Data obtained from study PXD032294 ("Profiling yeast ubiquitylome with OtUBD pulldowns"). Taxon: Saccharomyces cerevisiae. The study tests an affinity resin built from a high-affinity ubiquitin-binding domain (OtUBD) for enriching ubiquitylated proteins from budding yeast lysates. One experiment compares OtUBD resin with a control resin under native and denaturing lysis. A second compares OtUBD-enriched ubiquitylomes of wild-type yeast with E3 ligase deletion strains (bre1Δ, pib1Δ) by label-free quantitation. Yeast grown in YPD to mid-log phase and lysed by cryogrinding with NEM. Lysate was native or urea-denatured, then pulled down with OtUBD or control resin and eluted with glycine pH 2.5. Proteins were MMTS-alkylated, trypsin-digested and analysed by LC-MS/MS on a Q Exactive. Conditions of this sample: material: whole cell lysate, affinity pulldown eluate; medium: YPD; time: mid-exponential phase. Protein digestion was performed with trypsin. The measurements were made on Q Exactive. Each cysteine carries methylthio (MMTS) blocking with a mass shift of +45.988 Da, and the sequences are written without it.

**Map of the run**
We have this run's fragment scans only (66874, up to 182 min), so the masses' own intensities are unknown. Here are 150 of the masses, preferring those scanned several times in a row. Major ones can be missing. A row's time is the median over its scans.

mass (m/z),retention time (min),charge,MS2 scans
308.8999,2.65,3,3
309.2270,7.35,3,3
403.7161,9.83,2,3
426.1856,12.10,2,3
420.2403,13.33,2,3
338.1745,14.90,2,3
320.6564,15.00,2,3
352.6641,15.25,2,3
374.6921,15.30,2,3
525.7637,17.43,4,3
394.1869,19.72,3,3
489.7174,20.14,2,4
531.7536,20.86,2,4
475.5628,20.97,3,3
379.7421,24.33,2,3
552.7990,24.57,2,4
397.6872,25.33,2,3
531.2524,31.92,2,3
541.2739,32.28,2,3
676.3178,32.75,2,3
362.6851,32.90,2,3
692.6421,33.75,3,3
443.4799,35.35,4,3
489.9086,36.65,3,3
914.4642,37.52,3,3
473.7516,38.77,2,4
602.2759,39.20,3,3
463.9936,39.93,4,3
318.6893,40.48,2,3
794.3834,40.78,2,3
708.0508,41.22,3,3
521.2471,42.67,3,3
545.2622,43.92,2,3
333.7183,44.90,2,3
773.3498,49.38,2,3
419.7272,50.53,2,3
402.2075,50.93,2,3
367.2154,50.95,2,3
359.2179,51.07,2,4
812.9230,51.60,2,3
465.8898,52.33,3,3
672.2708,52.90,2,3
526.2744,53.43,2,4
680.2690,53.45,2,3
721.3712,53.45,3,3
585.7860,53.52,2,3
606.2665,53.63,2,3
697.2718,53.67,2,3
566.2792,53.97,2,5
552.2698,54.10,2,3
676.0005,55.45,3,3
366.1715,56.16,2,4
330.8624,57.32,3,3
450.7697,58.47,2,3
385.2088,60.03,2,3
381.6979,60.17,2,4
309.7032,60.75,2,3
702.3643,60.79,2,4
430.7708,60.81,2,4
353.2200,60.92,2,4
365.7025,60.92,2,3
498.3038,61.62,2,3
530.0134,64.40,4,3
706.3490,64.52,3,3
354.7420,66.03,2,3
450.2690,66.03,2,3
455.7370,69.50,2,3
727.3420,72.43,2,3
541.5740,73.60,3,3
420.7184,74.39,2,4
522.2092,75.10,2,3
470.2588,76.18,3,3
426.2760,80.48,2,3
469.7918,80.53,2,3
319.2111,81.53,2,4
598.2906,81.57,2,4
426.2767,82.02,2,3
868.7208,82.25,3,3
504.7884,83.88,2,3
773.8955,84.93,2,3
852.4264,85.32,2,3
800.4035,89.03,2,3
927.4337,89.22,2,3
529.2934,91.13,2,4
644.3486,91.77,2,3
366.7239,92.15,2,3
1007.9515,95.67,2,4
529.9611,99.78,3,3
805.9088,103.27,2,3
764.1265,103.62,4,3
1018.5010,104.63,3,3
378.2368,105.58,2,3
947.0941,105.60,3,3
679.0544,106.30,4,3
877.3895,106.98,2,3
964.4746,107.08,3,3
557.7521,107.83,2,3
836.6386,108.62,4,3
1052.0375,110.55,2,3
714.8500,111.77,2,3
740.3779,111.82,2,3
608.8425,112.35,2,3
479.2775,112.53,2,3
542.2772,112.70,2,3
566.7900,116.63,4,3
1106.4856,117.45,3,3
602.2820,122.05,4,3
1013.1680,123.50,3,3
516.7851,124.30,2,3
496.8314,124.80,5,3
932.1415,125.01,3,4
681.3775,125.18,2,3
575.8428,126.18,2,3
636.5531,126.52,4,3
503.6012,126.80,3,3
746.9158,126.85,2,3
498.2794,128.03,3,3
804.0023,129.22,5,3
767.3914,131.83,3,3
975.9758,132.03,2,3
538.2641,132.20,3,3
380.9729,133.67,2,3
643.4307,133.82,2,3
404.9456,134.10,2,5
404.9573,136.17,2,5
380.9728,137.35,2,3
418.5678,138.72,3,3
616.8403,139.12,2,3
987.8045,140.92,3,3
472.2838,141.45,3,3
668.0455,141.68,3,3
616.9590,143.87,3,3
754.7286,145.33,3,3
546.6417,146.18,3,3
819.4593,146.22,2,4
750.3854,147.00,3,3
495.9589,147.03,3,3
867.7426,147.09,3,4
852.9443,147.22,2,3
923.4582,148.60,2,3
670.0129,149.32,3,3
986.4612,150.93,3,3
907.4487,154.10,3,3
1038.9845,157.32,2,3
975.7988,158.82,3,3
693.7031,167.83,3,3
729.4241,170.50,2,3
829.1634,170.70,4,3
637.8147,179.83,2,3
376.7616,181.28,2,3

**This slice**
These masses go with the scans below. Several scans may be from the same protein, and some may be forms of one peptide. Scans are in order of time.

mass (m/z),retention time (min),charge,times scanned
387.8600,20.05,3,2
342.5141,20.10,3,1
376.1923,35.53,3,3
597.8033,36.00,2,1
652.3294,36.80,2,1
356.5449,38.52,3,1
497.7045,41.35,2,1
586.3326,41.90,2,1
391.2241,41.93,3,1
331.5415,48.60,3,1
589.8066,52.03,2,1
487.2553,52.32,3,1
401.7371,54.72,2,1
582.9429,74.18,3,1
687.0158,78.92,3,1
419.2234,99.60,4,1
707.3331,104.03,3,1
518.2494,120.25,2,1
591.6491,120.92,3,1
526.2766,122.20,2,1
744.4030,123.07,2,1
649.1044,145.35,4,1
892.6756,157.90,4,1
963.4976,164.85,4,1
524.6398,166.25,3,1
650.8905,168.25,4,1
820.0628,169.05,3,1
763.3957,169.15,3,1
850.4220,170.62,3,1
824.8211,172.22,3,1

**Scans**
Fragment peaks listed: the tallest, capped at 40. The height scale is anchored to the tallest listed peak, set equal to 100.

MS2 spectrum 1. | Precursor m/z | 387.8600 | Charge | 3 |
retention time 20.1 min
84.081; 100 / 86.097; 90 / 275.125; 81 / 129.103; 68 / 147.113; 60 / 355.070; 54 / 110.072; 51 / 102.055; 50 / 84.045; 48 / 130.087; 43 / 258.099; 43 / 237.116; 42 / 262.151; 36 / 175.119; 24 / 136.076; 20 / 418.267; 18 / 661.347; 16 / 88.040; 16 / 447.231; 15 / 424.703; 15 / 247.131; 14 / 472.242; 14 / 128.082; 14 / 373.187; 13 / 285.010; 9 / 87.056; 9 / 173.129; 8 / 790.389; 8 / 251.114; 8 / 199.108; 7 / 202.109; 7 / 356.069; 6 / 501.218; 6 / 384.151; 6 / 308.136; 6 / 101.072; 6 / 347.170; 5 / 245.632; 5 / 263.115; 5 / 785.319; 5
Identified fragments: y1 = 147.113, y4 = 418.267, y6 = 661.347, y7 = 790.389, b2 = 275.125, b4 = 501.218, b4(2+) = 251.114, b5(2+) = 308.136, y1-H2O = 129.103, y1-NH3 = 130.087, a2 = 247.131, imm(E-H2O) = 84.045, imm(K-NH3) = 84.081, imm(L/I) = 86.097, imm(N) = 87.056, imm(E) = 102.055, imm(H) = 110.072
Candidates, best first:
1. HHPENEASIK (firm, 99%)
Protein: Phosphoglucomutase 2 (PGM2, P37012)

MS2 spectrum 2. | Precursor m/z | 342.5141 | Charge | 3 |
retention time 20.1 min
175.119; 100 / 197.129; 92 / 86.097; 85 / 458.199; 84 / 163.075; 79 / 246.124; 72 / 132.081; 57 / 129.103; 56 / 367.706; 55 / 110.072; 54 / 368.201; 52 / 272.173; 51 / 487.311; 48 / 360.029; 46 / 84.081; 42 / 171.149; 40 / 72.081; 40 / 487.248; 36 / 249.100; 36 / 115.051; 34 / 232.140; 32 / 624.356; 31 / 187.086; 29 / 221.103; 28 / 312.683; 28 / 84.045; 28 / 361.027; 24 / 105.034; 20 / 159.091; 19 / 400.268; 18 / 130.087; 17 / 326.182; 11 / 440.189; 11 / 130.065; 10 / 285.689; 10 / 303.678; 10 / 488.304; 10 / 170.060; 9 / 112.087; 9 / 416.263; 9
Identified fragments: y1 = 175.119, y2 = 272.173, y3 = 400.268, y5 = 624.356, y5(2+) = 312.683, y5-H2O(2+) = 303.678, y6-H2O(2+) = 367.706, y6-NH3(2+) = 368.201, a2 = 246.124, imm(Q-NH3) = 84.045, imm(K-NH3) = 84.081, imm(H) = 110.072, imm(R-NH3) = 112.087, imm(W) = 159.091
Candidates, best first:
1. SWQHSKPR (firm, 98%)
Protein: Translation initiation factor eIF2B subunit gamma (GCD1, P09032)

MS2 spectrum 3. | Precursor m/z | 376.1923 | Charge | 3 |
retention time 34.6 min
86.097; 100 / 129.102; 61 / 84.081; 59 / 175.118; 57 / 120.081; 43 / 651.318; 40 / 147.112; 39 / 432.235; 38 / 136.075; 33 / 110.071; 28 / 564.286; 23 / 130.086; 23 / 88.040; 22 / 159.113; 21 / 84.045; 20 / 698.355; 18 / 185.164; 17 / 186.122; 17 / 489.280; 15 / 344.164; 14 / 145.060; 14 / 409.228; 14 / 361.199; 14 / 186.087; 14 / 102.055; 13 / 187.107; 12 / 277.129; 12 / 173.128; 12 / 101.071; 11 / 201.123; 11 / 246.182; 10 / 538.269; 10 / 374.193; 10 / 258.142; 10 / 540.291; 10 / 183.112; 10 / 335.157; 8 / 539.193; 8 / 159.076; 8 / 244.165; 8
Identified fragments: y1 = 175.118, y4 = 540.291, y6 = 698.355, b2 = 145.060, int(VSA) = 258.142, imm(Q-NH3) = 84.045, imm(L/I) = 86.097, imm(D) = 88.040, imm(Q) = 101.071, imm(H) = 110.071
Candidates, best first:
1. SGGQVSADLHR (tentative, 45%)
2. another sequence or form (tentative, 55%)
Protein: Tryptophan--tRNA ligase, cytoplasmic (WRS1, Q12109), if the peptide is right

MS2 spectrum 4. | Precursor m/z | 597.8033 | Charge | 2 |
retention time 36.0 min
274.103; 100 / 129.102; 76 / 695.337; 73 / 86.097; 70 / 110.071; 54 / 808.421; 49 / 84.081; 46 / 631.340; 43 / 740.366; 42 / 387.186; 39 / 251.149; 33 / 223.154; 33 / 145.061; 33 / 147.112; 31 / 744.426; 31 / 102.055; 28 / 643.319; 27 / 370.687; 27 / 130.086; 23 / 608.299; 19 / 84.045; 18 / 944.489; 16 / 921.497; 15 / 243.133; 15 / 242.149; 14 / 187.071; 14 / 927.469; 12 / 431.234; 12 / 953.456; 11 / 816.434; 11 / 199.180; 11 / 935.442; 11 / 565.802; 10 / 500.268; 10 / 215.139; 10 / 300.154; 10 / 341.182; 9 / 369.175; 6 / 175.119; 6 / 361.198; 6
Identified fragments: y1 = 147.112, y5 = 608.299, y6 = 695.337, y7 = 808.421, y8 = 921.497, b2 = 145.061, b3 = 274.103, b4 = 387.186, b5 = 500.268, y1-H2O = 129.102, y1-NH3 = 130.086, y6-CH4SO = 631.340, y7-CH4SO = 744.426, b4-H2O = 369.175, precursor-CH4SO(2+) = 565.802, int(GE) = 187.071, int(EL-CO) = 215.139, int(EL) = 243.133, int(GEL) = 300.154, imm(E-H2O) = 84.045, imm(K-NH3) = 84.081, imm(L/I) = 86.097, imm(E) = 102.055
Candidates, best first:
1. SGELLSGEM(ox)KK (firm, 99%)
Protein: Tryptophan--tRNA ligase, cytoplasmic (WRS1, Q12109)

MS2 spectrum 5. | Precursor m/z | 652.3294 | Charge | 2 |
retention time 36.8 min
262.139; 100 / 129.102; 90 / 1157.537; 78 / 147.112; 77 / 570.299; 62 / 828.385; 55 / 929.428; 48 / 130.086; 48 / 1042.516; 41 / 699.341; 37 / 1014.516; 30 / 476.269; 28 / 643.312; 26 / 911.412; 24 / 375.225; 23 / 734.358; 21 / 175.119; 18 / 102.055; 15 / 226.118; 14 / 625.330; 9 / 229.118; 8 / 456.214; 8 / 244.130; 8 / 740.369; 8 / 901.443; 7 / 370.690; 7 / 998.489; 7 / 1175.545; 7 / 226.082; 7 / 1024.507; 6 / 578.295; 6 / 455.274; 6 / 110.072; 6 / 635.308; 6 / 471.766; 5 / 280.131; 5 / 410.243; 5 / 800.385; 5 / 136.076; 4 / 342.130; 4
Identified fragments: y1 = 147.112, y2 = 262.139, y3 = 375.225, y4 = 476.269, y6 = 734.358, b4 = 455.274, b5 = 570.299, b6 = 699.341, b7 = 828.385, b8 = 929.428, b9 = 1042.516, b10 = 1157.537, y1-H2O = 129.102, y1-NH3 = 130.086, y2-H2O = 244.130, b8-H2O = 911.412, b8-H2O(2+) = 456.214, b9-H2O = 1024.507, a7 = 800.385, a9 = 1014.516, precursor-H2O(2+) = 643.312, int(LD) = 229.118, imm(E) = 102.055
Candidates, best first:
1. RAQVDEETLDK (firm, 99%)
Protein: Tryptophan--tRNA ligase, cytoplasmic (WRS1, Q12109)

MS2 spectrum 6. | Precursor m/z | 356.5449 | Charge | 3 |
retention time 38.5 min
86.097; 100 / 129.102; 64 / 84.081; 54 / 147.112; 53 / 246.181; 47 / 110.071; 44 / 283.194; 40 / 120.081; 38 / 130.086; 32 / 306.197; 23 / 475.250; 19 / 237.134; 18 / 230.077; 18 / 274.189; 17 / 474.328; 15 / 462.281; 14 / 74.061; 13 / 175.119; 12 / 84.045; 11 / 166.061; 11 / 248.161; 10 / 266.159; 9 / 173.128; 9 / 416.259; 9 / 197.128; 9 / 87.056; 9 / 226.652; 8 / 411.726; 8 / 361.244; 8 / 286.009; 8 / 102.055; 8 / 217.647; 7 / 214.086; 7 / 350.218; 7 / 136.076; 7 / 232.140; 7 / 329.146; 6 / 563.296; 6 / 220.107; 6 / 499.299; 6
Identified fragments: y1 = 147.112, y1(2+) = 74.061, y2 = 246.181, y4 = 475.250, b2 = 266.159, b7(2+) = 411.726, y1-H2O = 129.102, y1-NH3 = 130.086, b4-H2O = 462.281, int(ND) = 230.077, int(NDV) = 329.146, imm(K-NH3) = 84.081, imm(L/I) = 86.097, imm(N) = 87.056, imm(H) = 110.071
Candidates, best first:
1. HKLTINDVK (firm, 99%)
Protein: Tryptophan--tRNA ligase, cytoplasmic (WRS1, Q12109)

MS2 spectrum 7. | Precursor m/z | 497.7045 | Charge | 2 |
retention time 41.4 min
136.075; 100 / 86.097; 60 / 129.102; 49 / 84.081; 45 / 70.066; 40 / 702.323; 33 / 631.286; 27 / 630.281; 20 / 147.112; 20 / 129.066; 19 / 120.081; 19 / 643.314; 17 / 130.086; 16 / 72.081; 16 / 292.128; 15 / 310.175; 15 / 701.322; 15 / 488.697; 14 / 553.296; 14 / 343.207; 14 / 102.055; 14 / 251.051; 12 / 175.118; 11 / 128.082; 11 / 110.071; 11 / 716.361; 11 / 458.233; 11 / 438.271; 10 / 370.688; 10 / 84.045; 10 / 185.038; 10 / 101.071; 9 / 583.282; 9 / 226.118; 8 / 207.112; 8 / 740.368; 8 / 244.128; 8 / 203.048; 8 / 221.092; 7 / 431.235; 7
Identified fragments: y1 = 147.112, y2 = 310.175, y3 = 438.271, y4 = 553.296, y5 = 716.361, y1-H2O = 129.102, y1-NH3 = 130.086, a1 = 102.055, a2 = 251.051, precursor-H2O(2+) = 488.697, imm(E-H2O) = 84.045, imm(K-NH3) = 84.081, imm(Y) = 136.075
Candidates, best first:
1. ECYDKYK (firm, 99%)
Protein: Tryptophan--tRNA ligase, cytoplasmic (WRS1, Q12109)

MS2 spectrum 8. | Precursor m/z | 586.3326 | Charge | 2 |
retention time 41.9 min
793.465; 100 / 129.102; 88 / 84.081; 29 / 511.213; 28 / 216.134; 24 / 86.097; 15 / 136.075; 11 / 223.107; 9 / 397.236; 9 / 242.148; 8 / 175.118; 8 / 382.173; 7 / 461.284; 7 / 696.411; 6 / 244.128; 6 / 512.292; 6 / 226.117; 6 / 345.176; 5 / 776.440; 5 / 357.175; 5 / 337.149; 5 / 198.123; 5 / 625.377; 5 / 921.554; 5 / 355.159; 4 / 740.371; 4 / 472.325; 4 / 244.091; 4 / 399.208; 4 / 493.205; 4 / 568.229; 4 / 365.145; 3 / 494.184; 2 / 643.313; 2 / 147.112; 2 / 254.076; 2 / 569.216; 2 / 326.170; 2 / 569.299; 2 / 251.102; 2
Identified fragments: y1 = 175.118, y3 = 399.208, y4 = 512.292, y5 = 625.377, y6 = 696.411, y7 = 793.465, y7(2+) = 397.236, y8 = 921.554, y8(2+) = 461.284, b2 = 251.102, y7-NH3 = 776.440, a2 = 223.107, int(SK-H2O) = 198.123, int(SK) = 216.134, imm(K-NH3) = 84.081, imm(L/I) = 86.097, imm(Y) = 136.075
Candidates, best first:
1. YSKPALLHSR (firm, 99%)
Protein: Tryptophan--tRNA ligase, cytoplasmic (WRS1, Q12109)

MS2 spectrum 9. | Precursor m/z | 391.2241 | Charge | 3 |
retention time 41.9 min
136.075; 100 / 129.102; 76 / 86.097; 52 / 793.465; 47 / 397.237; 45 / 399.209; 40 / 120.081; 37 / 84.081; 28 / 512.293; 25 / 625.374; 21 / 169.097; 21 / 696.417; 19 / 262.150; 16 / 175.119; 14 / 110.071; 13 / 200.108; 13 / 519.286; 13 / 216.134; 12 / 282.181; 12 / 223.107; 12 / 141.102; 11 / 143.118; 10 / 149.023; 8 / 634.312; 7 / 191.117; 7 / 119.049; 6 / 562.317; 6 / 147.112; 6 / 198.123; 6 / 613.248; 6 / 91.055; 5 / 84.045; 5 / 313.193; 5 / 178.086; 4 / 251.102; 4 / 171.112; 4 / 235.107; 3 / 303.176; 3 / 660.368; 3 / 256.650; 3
The same neutral mass as scan 8, in a different charge state and at about the same time. Shared peaks include scan 8's b2, y1, y3, y4, y5, y6, y7 and y7(2+).
Identified fragments: y1 = 175.119, y2 = 262.150, y3 = 399.209, y3(2+) = 200.108, y4 = 512.293, y4(2+) = 256.650, y5 = 625.374, y5(2+) = 313.193, y6 = 696.417, y7 = 793.465, y7(2+) = 397.237, b2 = 251.102, b6 = 660.368, a2 = 223.107, int(PA-CO) = 141.102, int(PA) = 169.097, int(SK-H2O) = 198.123, int(SK) = 216.134, int(PAL) = 282.181, imm(K-NH3) = 84.081, imm(L/I) = 86.097, imm(H) = 110.071, imm(Y) = 136.075
Candidates, best first:
1. YSKPALLHSR (firm, 99%)
Protein: Tryptophan--tRNA ligase, cytoplasmic (WRS1, Q12109)

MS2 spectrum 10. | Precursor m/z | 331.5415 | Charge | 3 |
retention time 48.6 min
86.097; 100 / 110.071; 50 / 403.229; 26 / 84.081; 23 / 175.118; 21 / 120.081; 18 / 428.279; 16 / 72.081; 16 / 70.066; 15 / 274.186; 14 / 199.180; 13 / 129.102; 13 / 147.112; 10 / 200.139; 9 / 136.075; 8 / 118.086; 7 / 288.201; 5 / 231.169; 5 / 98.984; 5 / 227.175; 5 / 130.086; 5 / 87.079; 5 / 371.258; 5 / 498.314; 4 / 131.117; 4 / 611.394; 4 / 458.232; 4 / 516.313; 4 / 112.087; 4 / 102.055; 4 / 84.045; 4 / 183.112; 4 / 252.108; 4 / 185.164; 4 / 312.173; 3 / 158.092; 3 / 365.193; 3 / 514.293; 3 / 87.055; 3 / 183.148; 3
Identified fragments: y1 = 175.118, y6(2+) = 371.258, y7(2+) = 428.279, b2 = 252.108, b3 = 365.193, y1-NH3 = 158.092, y4-NH3 = 498.314, y5-NH3 = 611.394, int(IL-CO) = 199.180, int(IL) = 227.175, imm(L/I) = 86.097, imm(N) = 87.055, imm(H) = 110.071, imm(R-NH3) = 112.087
Candidates, best first:
1. HNILALRR (firm, 99%)
Protein: T-complex protein 1 subunit zeta (CCT6, P39079)

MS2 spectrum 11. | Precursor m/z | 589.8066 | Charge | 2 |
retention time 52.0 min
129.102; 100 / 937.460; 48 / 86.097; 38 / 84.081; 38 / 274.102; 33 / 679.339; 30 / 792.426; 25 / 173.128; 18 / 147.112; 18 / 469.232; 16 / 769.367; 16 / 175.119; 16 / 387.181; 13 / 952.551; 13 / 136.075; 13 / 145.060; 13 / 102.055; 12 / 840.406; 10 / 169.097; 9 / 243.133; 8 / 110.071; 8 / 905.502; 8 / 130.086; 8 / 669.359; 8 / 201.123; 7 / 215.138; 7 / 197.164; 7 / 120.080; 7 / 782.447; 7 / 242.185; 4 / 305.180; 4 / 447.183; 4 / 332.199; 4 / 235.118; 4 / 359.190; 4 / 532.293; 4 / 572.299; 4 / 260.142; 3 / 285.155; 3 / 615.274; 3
Compared with scan 4, the neutral mass is about 15.99 Da lighter. Shared peaks include scan 4's b2, b3, b4 and y1. Moved by the same mass: that scan's y6 to 679.339, y7 to 792.426, y8 to 905.502.
Identified fragments: y1 = 147.112, y6 = 679.339, y7 = 792.426, y8 = 905.502, b2 = 145.060, b3 = 274.102, b4 = 387.181, y1-H2O = 129.102, y1-NH3 = 130.086, a4 = 359.190, imm(K-NH3) = 84.081, imm(L/I) = 86.097, imm(E) = 102.055
Candidates, best first:
1. SGELLSGEMKK (firm, 99%)
Protein: Tryptophan--tRNA ligase, cytoplasmic (WRS1, Q12109)
Probably mixed in: KIPAYDSVTGK, 2+, precursor 589.82. Ions: b2 = 242.185, y3 = 305.180, y7 = 769.367, y8 = 840.406, y9 = 937.460

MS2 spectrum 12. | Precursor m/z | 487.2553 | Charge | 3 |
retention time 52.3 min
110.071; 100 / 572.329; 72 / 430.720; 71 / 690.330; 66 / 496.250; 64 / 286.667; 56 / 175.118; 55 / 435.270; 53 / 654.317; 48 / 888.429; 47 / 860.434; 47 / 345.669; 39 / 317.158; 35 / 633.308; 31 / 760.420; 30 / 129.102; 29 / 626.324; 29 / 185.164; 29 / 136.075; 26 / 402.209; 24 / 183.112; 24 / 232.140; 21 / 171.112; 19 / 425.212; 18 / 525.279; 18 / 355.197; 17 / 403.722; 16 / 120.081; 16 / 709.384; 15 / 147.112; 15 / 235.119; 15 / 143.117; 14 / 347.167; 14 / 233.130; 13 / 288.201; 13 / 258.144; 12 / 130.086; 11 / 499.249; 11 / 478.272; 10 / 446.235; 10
Identified fragments: y1 = 175.118, y2 = 288.201, y3 = 435.270, y4 = 572.329, y4(2+) = 286.667, y5 = 709.384, y5(2+) = 355.197, y6(2+) = 403.722, b5 = 525.279, b6 = 654.317, b8 = 888.429, a2 = 183.112, a6 = 626.324, a8 = 860.434, int(PH) = 235.119, int(VTG) = 258.144, imm(H) = 110.071, imm(F) = 120.081
Candidates, best first:
1. (pyro)-QVTGREPHHFLR (firm, 99%)
Protein: Tryptophan--tRNA ligase, cytoplasmic (WRS1, Q12109)

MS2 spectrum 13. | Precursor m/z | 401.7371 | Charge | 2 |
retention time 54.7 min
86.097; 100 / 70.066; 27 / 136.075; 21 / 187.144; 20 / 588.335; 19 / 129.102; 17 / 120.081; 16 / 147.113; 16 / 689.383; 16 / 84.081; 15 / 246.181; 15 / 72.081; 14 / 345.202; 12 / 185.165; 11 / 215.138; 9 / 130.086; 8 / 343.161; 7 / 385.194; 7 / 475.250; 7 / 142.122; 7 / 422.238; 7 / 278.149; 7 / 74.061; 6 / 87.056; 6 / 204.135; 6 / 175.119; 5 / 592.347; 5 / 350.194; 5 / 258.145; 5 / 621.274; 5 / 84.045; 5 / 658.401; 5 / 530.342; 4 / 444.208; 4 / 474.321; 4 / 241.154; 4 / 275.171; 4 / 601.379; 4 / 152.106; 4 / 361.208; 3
Compared with scan 6, this peptide measures about 265.15 Da lighter. The peaks in common include scan 6's y1, y2 and y4.
Identified fragments: y1 = 147.113, y2 = 246.181, y3 = 361.208, y4 = 475.250, y5 = 588.335, y6 = 689.383, b2 = 215.138, y1-H2O = 129.102, y1-NH3 = 130.086, a2 = 187.144, int(IND) = 343.161, int(TIND) = 444.208, imm(V) = 72.081, imm(T) = 74.061, imm(K-NH3) = 84.081, imm(L/I) = 86.097, imm(N) = 87.056
Candidates, best first:
1. LTINDVK (firm, 99%)
Protein: Tryptophan--tRNA ligase, cytoplasmic (WRS1, Q12109)

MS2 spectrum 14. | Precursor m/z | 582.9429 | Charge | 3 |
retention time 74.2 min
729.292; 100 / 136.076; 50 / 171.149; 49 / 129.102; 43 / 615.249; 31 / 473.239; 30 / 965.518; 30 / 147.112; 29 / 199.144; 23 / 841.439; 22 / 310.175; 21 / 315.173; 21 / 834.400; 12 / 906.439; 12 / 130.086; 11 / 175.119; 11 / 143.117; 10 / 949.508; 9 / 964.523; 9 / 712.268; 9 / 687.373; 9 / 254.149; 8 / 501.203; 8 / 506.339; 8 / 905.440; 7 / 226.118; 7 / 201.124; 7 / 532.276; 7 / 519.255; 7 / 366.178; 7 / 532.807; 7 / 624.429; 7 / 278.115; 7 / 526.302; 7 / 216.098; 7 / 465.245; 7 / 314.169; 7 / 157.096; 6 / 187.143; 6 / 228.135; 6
Identified fragments: y1 = 147.112, y2 = 310.175, y3 = 473.239, y5 = 687.373, y6 = 834.400, y7 = 905.440, b4 = 501.203, b5 = 615.249, b6 = 729.292, y1-H2O = 129.102, y1-NH3 = 130.086, y7-CH4SO = 841.439, b6-NH3 = 712.268, int(NL) = 228.135, imm(Y) = 136.076
Candidates, best first:
1. NRDDNNLAM(ox)TIYYK (firm, 99%)
Protein: Translation initiation factor eIF2B subunit gamma (GCD1, P09032)

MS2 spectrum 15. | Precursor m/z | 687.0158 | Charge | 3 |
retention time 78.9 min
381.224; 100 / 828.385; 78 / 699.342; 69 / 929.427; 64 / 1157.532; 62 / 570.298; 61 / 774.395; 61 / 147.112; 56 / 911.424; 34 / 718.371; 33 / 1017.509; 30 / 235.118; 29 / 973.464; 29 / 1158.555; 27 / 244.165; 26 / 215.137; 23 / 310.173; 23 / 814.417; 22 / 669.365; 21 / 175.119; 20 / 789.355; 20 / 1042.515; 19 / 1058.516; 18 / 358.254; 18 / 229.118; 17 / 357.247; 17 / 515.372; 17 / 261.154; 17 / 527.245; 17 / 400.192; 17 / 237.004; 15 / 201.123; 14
Compared with scan 5, this peptide measures about 755.38 Da heavier. The peaks in common include scan 5's b5, b6, b7, b8, b9, b10 and y1. Shifted by that mass: scan 5's y2 to 1017.509 (y8 here).
Identified fragments: y1 = 147.112, y3 = 381.224, y6 = 774.395, y8 = 1017.509, b5 = 570.298, b6 = 699.342, b7 = 828.385, b8 = 929.427, b9 = 1042.515, b10 = 1157.532, b8-H2O = 911.424, int(LD-CO) = 201.123, int(TL) = 215.137, int(LD) = 229.118, int(PH) = 235.118
Candidates, best first:
1. RAQVDEETLDKFM(ox)VPHK (firm, 99%)
Protein: Tryptophan--tRNA ligase, cytoplasmic (WRS1, Q12109)

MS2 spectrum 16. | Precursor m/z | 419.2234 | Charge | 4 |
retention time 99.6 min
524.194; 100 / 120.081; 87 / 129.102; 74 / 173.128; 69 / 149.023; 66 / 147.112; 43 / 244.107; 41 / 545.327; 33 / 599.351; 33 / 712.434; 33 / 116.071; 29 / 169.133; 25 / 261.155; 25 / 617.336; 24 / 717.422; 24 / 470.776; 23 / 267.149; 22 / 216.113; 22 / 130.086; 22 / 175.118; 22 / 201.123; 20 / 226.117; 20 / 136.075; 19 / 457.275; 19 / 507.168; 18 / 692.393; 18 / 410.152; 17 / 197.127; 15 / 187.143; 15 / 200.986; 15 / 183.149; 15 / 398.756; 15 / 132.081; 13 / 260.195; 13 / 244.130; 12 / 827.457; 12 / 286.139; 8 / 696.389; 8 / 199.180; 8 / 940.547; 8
Identified fragments: y1 = 147.112, y2 = 261.155, y3 = 410.152, y4 = 524.194, b2(2+) = 129.102, b5 = 599.351, b6 = 712.434, b8 = 940.547, b8(2+) = 470.776, y1-NH3 = 130.086, y2-NH3 = 244.130, y4-NH3 = 507.168
Candidates, best first:
1. KKNDLILDPINCNK (firm, 99%)
Protein: Translation initiation factor eIF2B subunit gamma (GCD1, P09032)

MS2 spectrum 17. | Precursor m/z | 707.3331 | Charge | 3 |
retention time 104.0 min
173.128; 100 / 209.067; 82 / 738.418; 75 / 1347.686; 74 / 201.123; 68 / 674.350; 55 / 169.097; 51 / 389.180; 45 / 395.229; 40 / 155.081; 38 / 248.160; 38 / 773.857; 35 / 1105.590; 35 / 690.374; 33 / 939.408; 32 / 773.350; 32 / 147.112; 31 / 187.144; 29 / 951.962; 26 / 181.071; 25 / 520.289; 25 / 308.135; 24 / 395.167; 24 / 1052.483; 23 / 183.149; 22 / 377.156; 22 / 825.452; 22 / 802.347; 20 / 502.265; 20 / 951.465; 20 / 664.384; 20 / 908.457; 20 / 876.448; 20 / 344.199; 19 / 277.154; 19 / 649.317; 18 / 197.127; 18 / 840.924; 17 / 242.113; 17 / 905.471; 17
Identified fragments: y1 = 147.112, y2 = 248.160, y3 = 395.229, y6 = 738.418, b2 = 155.081, b3 = 242.113
Candidates, best first:
1. GPSSDSM(ox)HLGHM(ox)IPFVFTK (good, 90%)
Protein: Tryptophan--tRNA ligase, cytoplasmic (WRS1, Q12109)

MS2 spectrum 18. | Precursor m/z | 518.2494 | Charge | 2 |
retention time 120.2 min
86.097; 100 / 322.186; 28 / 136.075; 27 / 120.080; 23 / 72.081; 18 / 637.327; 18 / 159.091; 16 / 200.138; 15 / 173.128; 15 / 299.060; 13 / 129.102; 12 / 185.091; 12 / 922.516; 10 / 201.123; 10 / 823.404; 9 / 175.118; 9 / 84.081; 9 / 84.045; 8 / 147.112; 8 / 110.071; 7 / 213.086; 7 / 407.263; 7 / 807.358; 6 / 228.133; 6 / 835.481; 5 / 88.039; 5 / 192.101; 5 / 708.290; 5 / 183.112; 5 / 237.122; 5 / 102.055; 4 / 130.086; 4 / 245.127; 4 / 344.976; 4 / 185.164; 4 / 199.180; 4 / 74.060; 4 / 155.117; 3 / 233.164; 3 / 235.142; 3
Identified fragments: y1 = 175.118, y2 = 322.186, y5 = 637.327, y6 = 823.404, b2 = 213.086, a1 = 88.039, a2 = 185.091, int(SI-CO) = 173.128, int(SI-H2O) = 183.112, int(SI) = 201.123, imm(L/I) = 86.097, imm(F) = 120.080, imm(W) = 159.091
Candidates, best first:
1. DPWSIDFR (firm, 98%)
Protein: Mediator of RNA polymerase II transcription subunit 20 (SRB2, P34162)

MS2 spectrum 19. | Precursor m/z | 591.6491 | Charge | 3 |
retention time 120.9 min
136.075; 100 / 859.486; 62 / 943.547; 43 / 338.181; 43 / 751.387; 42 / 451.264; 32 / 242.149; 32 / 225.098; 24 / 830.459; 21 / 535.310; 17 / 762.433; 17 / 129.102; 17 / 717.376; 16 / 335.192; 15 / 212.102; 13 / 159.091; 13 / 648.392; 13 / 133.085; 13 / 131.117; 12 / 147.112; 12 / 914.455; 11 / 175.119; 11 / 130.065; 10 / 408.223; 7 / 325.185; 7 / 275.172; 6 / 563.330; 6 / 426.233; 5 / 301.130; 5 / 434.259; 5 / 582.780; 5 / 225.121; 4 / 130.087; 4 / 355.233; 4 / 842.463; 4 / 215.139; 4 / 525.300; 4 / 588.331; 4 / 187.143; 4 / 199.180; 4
Identified fragments: y1 = 147.112, y3 = 335.192, y4 = 434.259, y5 = 535.310, y6 = 648.392, y7 = 762.433, y8 = 859.486, b2 = 225.098, b3 = 338.181, b4 = 451.264, b6 = 751.387, b7 = 914.455, y1-H2O = 129.102, y1-NH3 = 130.087, y8-NH3 = 842.463, int(LT-CO) = 187.143, int(PN) = 212.102, int(LT) = 215.139, int(WN) = 301.130, int(PNL) = 325.185, int(PNLT) = 426.233, int(PNLTV) = 525.300, imm(Y) = 136.075, imm(W) = 159.091
Candidates, best first:
1. SHLLWNYPNLTVSTK (firm, 99%)
Protein: Translation initiation factor eIF2B subunit gamma (GCD1, P09032)

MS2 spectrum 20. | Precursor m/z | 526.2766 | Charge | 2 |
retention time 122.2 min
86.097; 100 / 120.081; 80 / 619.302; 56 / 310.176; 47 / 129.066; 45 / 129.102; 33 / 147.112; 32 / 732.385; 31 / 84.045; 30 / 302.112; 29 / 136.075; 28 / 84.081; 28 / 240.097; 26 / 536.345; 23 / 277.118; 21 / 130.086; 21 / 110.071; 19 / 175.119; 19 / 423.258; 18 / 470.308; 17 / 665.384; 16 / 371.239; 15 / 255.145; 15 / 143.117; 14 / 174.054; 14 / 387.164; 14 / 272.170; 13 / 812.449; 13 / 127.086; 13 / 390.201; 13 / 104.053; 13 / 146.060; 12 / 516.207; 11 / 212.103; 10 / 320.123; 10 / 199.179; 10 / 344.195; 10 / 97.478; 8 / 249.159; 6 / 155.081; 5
Identified fragments: y1 = 147.112, y2 = 310.176, y3 = 423.258, y4 = 536.345, y5 = 665.384, y6 = 812.449, b2 = 240.097, b3 = 387.164, b4 = 516.207, y1-H2O = 129.102, y1-NH3 = 130.086, a1 = 84.045, a2 = 212.103, int(FE) = 277.118, int(FEL) = 390.201, imm(K-NH3) = 84.081, imm(L/I) = 86.097, imm(F) = 120.081, imm(Y) = 136.075
Candidates, best first:
1. (pyro)-QQFELIYK (firm, 99%)
Protein: Translation initiation factor eIF2B subunit gamma (GCD1, P09032)

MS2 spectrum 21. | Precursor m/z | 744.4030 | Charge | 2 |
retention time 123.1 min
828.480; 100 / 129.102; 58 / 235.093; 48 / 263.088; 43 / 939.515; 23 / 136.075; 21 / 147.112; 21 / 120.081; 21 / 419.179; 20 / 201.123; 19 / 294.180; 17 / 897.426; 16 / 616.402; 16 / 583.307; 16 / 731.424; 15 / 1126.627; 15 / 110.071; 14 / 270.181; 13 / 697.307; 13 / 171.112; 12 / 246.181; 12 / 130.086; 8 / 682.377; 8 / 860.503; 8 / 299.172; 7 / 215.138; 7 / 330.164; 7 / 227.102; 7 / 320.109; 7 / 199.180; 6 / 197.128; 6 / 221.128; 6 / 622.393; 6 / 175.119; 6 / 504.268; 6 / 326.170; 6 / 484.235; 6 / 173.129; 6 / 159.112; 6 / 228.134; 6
Identified fragments: y1 = 147.112, y2 = 246.181, y6 = 616.402, y7 = 731.424, y8 = 828.480, b2 = 263.088, b4 = 419.179, y1-H2O = 129.102, y1-NH3 = 130.086, y9-NH3 = 939.515, a2 = 235.093, int(GL) = 171.112, int(TI-H2O) = 197.128, int(TI) = 215.138, int(IVG) = 270.181, int(GLQ) = 299.172, int(PN(deam)GTIV) = 583.307
Candidates, best first:
1. CIVGLQPN(deam)GTIVVK (firm, 99%)
Protein: Alpha N-terminal protein methyltransferase 1 (TAE1, P38340)

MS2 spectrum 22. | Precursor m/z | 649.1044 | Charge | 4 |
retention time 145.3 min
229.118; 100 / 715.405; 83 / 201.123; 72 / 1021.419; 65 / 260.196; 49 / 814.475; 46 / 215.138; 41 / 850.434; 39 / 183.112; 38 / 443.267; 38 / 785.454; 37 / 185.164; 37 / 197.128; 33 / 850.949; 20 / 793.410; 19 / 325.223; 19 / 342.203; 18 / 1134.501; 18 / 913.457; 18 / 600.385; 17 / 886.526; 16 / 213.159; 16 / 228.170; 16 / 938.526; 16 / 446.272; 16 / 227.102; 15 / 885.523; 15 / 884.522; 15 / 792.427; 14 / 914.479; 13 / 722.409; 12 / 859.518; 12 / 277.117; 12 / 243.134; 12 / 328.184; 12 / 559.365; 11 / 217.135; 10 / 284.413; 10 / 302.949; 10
Identified fragments: y2 = 260.196, y8 = 938.526, y14(2+) = 850.434, y15(2+) = 914.479, b2 = 229.118, b3 = 342.203, y13-NH3(2+) = 793.410, a2 = 201.123, int(PVK) = 325.223, int(DLV) = 328.184
Candidates, best first:
1. IDLVEPVKPFIEQM(ox)HVELAELK (good, 90%)
Protein: Alpha N-terminal protein methyltransferase 1 (TAE1, P38340)

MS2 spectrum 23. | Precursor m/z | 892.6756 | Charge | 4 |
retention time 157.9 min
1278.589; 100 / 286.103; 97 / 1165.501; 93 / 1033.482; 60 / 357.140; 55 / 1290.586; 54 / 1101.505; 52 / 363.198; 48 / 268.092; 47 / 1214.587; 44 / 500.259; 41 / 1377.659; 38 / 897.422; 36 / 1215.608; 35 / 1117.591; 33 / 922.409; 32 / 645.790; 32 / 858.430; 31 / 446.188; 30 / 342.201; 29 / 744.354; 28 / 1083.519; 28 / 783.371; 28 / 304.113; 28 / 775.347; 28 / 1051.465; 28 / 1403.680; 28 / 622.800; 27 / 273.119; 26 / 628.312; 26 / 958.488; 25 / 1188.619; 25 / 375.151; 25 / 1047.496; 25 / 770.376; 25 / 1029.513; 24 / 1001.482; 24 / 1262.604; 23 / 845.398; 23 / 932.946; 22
Identified fragments: y3 = 363.198, y4 = 500.259, y5 = 628.312, y6 = 775.347, y7 = 922.409, y8 = 1051.465, y9 = 1165.501, y10 = 1278.589, y11 = 1377.659, y13(2+) = 783.371, y15(2+) = 897.422, y16(2+) = 932.946, y18(2+) = 1033.482, b3 = 304.113, b4 = 375.151, b5 = 446.188, b11 = 1047.496, b13 = 1290.586, b13(2+) = 645.790, b14 = 1403.680, y9-CH4SO = 1101.505, y10-CH4SO = 1214.587, y18-CH4SO(2+) = 1001.482, b3-H2O = 286.103, b4-H2O = 357.140, int(NSA) = 273.119, int(ELV) = 342.201
Candidates, best first:
1. DSTAATSGDKLNELVNSALDSTVINEFM(ox)QHSTR (firm, 99%)
Protein: Translation initiation factor eIF2B subunit gamma (GCD1, P09032)

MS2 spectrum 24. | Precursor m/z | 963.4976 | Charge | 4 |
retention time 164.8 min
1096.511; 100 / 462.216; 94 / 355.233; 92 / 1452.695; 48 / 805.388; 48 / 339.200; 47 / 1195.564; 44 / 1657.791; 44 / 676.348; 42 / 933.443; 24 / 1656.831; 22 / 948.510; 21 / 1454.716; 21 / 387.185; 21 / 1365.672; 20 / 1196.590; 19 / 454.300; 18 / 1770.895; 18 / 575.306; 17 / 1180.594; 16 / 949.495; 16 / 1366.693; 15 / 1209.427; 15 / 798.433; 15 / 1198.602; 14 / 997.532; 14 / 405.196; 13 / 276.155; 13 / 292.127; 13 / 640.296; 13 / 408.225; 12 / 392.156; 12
Identified fragments: y2 = 276.155, y3 = 405.196, y4 = 462.216, y5 = 575.306, y6 = 676.348, y7 = 805.388, y8 = 933.443, y9 = 1096.511, y10 = 1195.564, y12 = 1365.672, y13 = 1452.695, y15 = 1656.831, b3 = 355.233, b4 = 454.300, b8 = 798.433, b10 = 997.532, b12 = 1198.602, y3-H2O = 387.185, b12-H2O = 1180.594, int(YQ) = 292.127, int(PQI) = 339.200
Candidates, best first:
1. LQLVTGGEAQNSVEDLSPQILGFSGLVYQETIGEEK at M+2 (good, 90%)
Protein: T-complex protein 1 subunit zeta (CCT6, P39079)

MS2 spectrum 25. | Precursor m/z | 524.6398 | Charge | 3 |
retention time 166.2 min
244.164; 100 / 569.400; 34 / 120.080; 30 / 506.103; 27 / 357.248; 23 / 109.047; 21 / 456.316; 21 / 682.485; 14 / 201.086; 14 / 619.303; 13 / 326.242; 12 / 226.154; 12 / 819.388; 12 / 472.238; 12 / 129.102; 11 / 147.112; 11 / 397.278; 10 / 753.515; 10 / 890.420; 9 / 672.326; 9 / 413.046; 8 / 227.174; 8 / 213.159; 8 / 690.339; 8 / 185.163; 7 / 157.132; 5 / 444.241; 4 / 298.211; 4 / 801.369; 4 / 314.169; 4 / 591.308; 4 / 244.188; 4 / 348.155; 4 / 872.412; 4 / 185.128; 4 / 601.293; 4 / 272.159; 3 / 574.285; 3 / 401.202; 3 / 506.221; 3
Identified fragments: y1 = 147.112, y2 = 244.164, y3 = 357.248, y4 = 456.316, y5 = 569.400, y6 = 682.485, y7 = 753.515, b3 = 272.159, b4 = 401.202, b5 = 472.238, b6 = 619.303, b7 = 690.339, b8 = 819.388, b9 = 890.420, y1-H2O = 129.102, y2-H2O = 226.154, b6-H2O = 601.293, b7-H2O = 672.326, b8-H2O = 801.369, b9-H2O = 872.412, a5 = 444.241, a6 = 591.308, int(AL-CO) = 157.132, int(AL) = 185.128, int(LV-CO) = 185.163, int(EA) = 201.086, int(LV) = 213.159, int(LL) = 227.174, int(ALL) = 298.211, int(IEA) = 314.169, int(LLV) = 326.242, int(EAF) = 348.155, int(ALLV) = 397.278, imm(F) = 120.080
Candidates, best first:
1. TGIEAFAEALLVIPK (firm, 99%)
Protein: T-complex protein 1 subunit zeta (CCT6, P39079)

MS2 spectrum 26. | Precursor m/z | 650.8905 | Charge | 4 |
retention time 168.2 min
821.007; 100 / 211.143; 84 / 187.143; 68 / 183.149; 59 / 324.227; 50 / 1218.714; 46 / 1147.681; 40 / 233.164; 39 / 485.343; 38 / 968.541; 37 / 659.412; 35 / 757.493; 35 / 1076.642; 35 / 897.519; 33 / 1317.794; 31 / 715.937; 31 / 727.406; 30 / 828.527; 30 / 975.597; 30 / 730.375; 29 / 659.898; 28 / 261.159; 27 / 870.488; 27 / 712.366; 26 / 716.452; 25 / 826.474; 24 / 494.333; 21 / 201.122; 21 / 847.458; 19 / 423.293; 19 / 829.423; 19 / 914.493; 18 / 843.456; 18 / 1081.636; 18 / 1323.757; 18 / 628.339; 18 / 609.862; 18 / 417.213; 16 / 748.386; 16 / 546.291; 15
Identified fragments: y4 = 485.343, y7 = 757.493, y8 = 828.527, y9 = 975.597, y10 = 1076.642, y11 = 1147.681, y12 = 1218.714, y12(2+) = 609.862, y13 = 1317.794, y14(2+) = 715.937, y16(2+) = 821.007, b2 = 261.159, b5 = 546.291, b7 = 748.386, b8 = 847.458, b7-H2O = 730.375, a2 = 233.164, int(LP-CO) = 183.149, int(VT) = 201.122, int(LP) = 211.143, int(LPL) = 324.227, int(VLPL) = 423.293, int(PLIVA) = 494.333
Candidates, best first:
1. LFADVTTVLPLIVAATFASGKPIKK (firm, 99%)
Protein: Deoxyhypusine synthase (DYS1, P38791)

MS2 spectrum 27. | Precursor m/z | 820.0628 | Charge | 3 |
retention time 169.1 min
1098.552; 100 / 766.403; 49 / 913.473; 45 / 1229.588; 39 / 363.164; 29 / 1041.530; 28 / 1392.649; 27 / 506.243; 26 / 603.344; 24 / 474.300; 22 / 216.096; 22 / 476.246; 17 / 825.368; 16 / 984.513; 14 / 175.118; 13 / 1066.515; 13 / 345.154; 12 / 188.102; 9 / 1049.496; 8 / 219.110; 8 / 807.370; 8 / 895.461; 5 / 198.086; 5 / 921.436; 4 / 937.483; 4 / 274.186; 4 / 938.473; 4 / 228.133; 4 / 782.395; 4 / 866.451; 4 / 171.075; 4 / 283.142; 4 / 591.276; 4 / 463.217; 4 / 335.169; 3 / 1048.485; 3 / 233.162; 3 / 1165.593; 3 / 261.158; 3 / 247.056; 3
Identified fragments: y1 = 175.118, y2 = 274.186, y4 = 474.300, y5 = 603.344, y6 = 766.403, y7 = 913.473, y8 = 984.513, y9 = 1041.530, y10 = 1098.552, y12 = 1392.649, b2 = 216.096, b3 = 363.164, b4 = 476.246, b7 = 825.368, b9 = 1066.515, b10 = 1229.588, y7-H2O = 895.461, b2-H2O = 198.086, b3-H2O = 345.154, b7-H2O = 807.370, b8-NH3 = 921.436, b9-NH3 = 1049.496, a2 = 188.102, a3 = 335.169, int(AF) = 219.110, int(FI-CO) = 233.162, int(FI) = 261.158, int(IFSD) = 463.217
Candidates, best first:
1. NTFIFSDLQYMGGAFYETVVR (firm, 99%)
Protein: Tryptophan--tRNA ligase, cytoplasmic (WRS1, Q12109)

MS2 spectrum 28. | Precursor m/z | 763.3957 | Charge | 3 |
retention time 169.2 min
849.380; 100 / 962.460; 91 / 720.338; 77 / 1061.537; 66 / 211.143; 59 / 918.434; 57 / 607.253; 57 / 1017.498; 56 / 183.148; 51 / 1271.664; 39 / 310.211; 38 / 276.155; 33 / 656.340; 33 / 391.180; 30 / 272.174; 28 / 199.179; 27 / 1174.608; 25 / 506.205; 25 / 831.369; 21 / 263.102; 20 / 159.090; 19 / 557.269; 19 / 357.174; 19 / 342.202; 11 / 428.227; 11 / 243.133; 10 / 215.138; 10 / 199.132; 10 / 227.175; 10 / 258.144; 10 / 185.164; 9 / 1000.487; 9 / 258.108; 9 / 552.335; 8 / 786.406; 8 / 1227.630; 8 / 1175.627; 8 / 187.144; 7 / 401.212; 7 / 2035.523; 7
Identified fragments: y2 = 276.155, y3 = 391.180, y4 = 506.205, y5 = 607.253, y6 = 720.338, y7 = 849.380, y8 = 962.460, y9 = 1061.537, y10 = 1174.608, y11 = 1271.664, b3 = 428.227, b4 = 557.269, b5 = 656.340, b7 = 918.434, b8 = 1017.498, b10 = 1227.630, y2-H2O = 258.144, y7-H2O = 831.369, a2 = 272.174, int(PL-CO) = 183.148, int(LT-CO) = 187.144, int(PL) = 211.143, int(LT) = 215.138, int(IE) = 243.133, int(QE) = 258.108, int(FD) = 263.102, int(VPL) = 310.211, int(VIE) = 342.202, int(QEV) = 357.174, int(PLVIE) = 552.335, imm(W) = 159.090
Candidates, best first:
1. WLQEVFDVPLVIELTDDEK (firm, 99%)
Protein: Tryptophan--tRNA ligase, cytoplasmic (WRS1, Q12109)

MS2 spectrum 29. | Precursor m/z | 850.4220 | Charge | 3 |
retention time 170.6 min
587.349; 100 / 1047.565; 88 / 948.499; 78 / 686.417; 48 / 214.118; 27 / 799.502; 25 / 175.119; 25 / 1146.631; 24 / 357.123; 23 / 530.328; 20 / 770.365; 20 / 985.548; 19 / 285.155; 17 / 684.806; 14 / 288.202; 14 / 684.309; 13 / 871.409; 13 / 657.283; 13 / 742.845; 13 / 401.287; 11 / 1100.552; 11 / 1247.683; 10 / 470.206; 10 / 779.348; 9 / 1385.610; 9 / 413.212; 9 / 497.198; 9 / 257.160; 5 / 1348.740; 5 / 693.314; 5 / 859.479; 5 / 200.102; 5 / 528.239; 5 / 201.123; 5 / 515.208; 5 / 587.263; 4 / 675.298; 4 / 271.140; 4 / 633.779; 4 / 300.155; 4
Identified fragments: y1 = 175.119, y2 = 288.202, y3 = 401.287, y4 = 530.328, y5 = 587.349, y6 = 686.417, y7 = 799.502, y8 = 948.499, y9 = 1047.565, y10 = 1146.631, y11 = 1247.683, y12 = 1348.740, b3 = 214.118, b4 = 285.155, b5 = 413.212, b6 = 528.239, b7 = 657.283, b8 = 770.365, b9 = 871.409, b15-H2O = 1385.610, a4 = 257.160, int(AQ) = 200.102, int(TV) = 201.123, int(AAQ) = 271.140, int(GEL) = 300.155
Candidates, best first:
1. AAAAQDEITGDGTTTVVCLVGELLR (firm, 99%)
Protein: T-complex protein 1 subunit zeta (CCT6, P39079)

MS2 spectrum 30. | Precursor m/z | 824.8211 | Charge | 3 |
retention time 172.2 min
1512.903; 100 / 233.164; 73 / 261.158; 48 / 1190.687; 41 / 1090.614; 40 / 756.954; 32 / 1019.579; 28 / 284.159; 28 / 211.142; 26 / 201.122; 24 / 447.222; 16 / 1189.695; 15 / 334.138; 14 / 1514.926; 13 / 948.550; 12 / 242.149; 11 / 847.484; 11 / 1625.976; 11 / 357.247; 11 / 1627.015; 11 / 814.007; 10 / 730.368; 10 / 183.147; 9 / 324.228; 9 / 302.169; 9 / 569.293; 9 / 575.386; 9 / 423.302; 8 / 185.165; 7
Compared with scan 26, this peptide measures about 128.09 Da lighter. Shared peaks include that scan's b2. Shifted by that mass: scan 26's y4 to 357.247 (y3 here), y10 to 948.550 (y9 here), y11 to 1019.579 (y10 here), y12 to 1090.614 (y11 here), y13 to 1189.695 (y12 here).
Identified fragments: y3 = 357.247, y8 = 847.484, y9 = 948.550, y10 = 1019.579, y11 = 1090.614, y12 = 1189.695, y15 = 1512.903, y15(2+) = 756.954, y16 = 1625.976, b2 = 261.158, b4 = 447.222, b7-H2O = 730.368, a2 = 233.164, int(LP-CO) = 183.147, int(VT) = 201.122, int(LP) = 211.142, int(VAA) = 242.149, int(VTT-H2O) = 284.159, int(VTT) = 302.169, int(LPL) = 324.228, int(FAD) = 334.138
Candidates, best first:
1. LFADVTTVLPLIVAATFASGKPIK (good, 90%)
Protein: Deoxyhypusine synthase (DYS1, P38791)

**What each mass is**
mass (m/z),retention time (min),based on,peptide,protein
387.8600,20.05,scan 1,HHPENEASIK,PGM2
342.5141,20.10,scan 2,SWQHSKPR,GCD1
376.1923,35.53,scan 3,SGGQVSADLHR (only a guess),"WRS1, if the peptide is right"
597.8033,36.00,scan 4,SGELLSGEM(ox)KK,WRS1
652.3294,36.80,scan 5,RAQVDEETLDK,WRS1
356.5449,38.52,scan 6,HKLTINDVK,WRS1
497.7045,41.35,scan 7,ECYDKYK,WRS1
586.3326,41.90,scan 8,YSKPALLHSR,WRS1
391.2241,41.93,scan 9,YSKPALLHSR,WRS1
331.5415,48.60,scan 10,HNILALRR,CCT6
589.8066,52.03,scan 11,SGELLSGEMKK,WRS1
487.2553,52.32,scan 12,(pyro)-QVTGREPHHFLR,WRS1
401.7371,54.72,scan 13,LTINDVK,WRS1
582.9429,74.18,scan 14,NRDDNNLAM(ox)TIYYK,GCD1
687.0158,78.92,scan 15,RAQVDEETLDKFM(ox)VPHK,WRS1
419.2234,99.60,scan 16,KKNDLILDPINCNK,GCD1
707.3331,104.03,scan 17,GPSSDSM(ox)HLGHM(ox)IPFVFTK,WRS1
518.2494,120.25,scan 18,DPWSIDFR,SRB2
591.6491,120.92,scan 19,SHLLWNYPNLTVSTK,GCD1
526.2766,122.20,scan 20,(pyro)-QQFELIYK,GCD1
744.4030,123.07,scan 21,CIVGLQPN(deam)GTIVVK,TAE1
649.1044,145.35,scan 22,IDLVEPVKPFIEQM(ox)HVELAELK,TAE1
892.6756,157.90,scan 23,DSTAATSGDKLNELVNSALDSTVINEFM(ox)QHSTR,GCD1
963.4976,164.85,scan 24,LQLVTGGEAQNSVEDLSPQILGFSGLVYQETIGEEK at M+2,CCT6
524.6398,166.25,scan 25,TGIEAFAEALLVIPK,CCT6
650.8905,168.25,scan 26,LFADVTTVLPLIVAATFASGKPIKK,DYS1
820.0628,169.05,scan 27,NTFIFSDLQYMGGAFYETVVR,WRS1
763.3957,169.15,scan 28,WLQEVFDVPLVIELTDDEK,WRS1
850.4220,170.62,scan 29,AAAAQDEITGDGTTTVVCLVGELLR,CCT6
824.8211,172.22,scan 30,LFADVTTVLPLIVAATFASGKPIK,DYS1

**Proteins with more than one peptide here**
- Scans 2, 14, 16, 19, 20 and 23: 6 peptides of Translation initiation factor eIF2B subunit gamma (GCD1, P09032). These scans cover residues 31-63, 117-124, 189-202, 257-271, 345-358 and 371-378 of its 578 residues.
- Scans 4, 5, 6, 7, 8, 9, 11, 12, 13, 15, 17, 27 and 28: 11 peptides of Tryptophan--tRNA ligase, cytoplasmic (WRS1, Q12109). These scans cover residues 69-80, 110-147, 152-160, 179-199, 275-284, 361-378 and 395-411 of its 432 residues. Scan 3 may belong here too.
- Scans 10, 24, 25 and 29: 4 peptides of T-complex protein 1 subunit zeta (CCT6, P39079). These scans cover residues 79-103, 312-319, 328-363 and 442-456 of its 546 residues.
- Scans 21 and 22: 2 peptides of Alpha N-terminal protein methyltransferase 1 (TAE1, P38340). These scans cover residues 89-110 and 157-170 of its 232 residues.
- Scans 26 and 30: 2 peptides of Deoxyhypusine synthase (DYS1, P38791). These scans cover residues 360-384 of its 387 residues.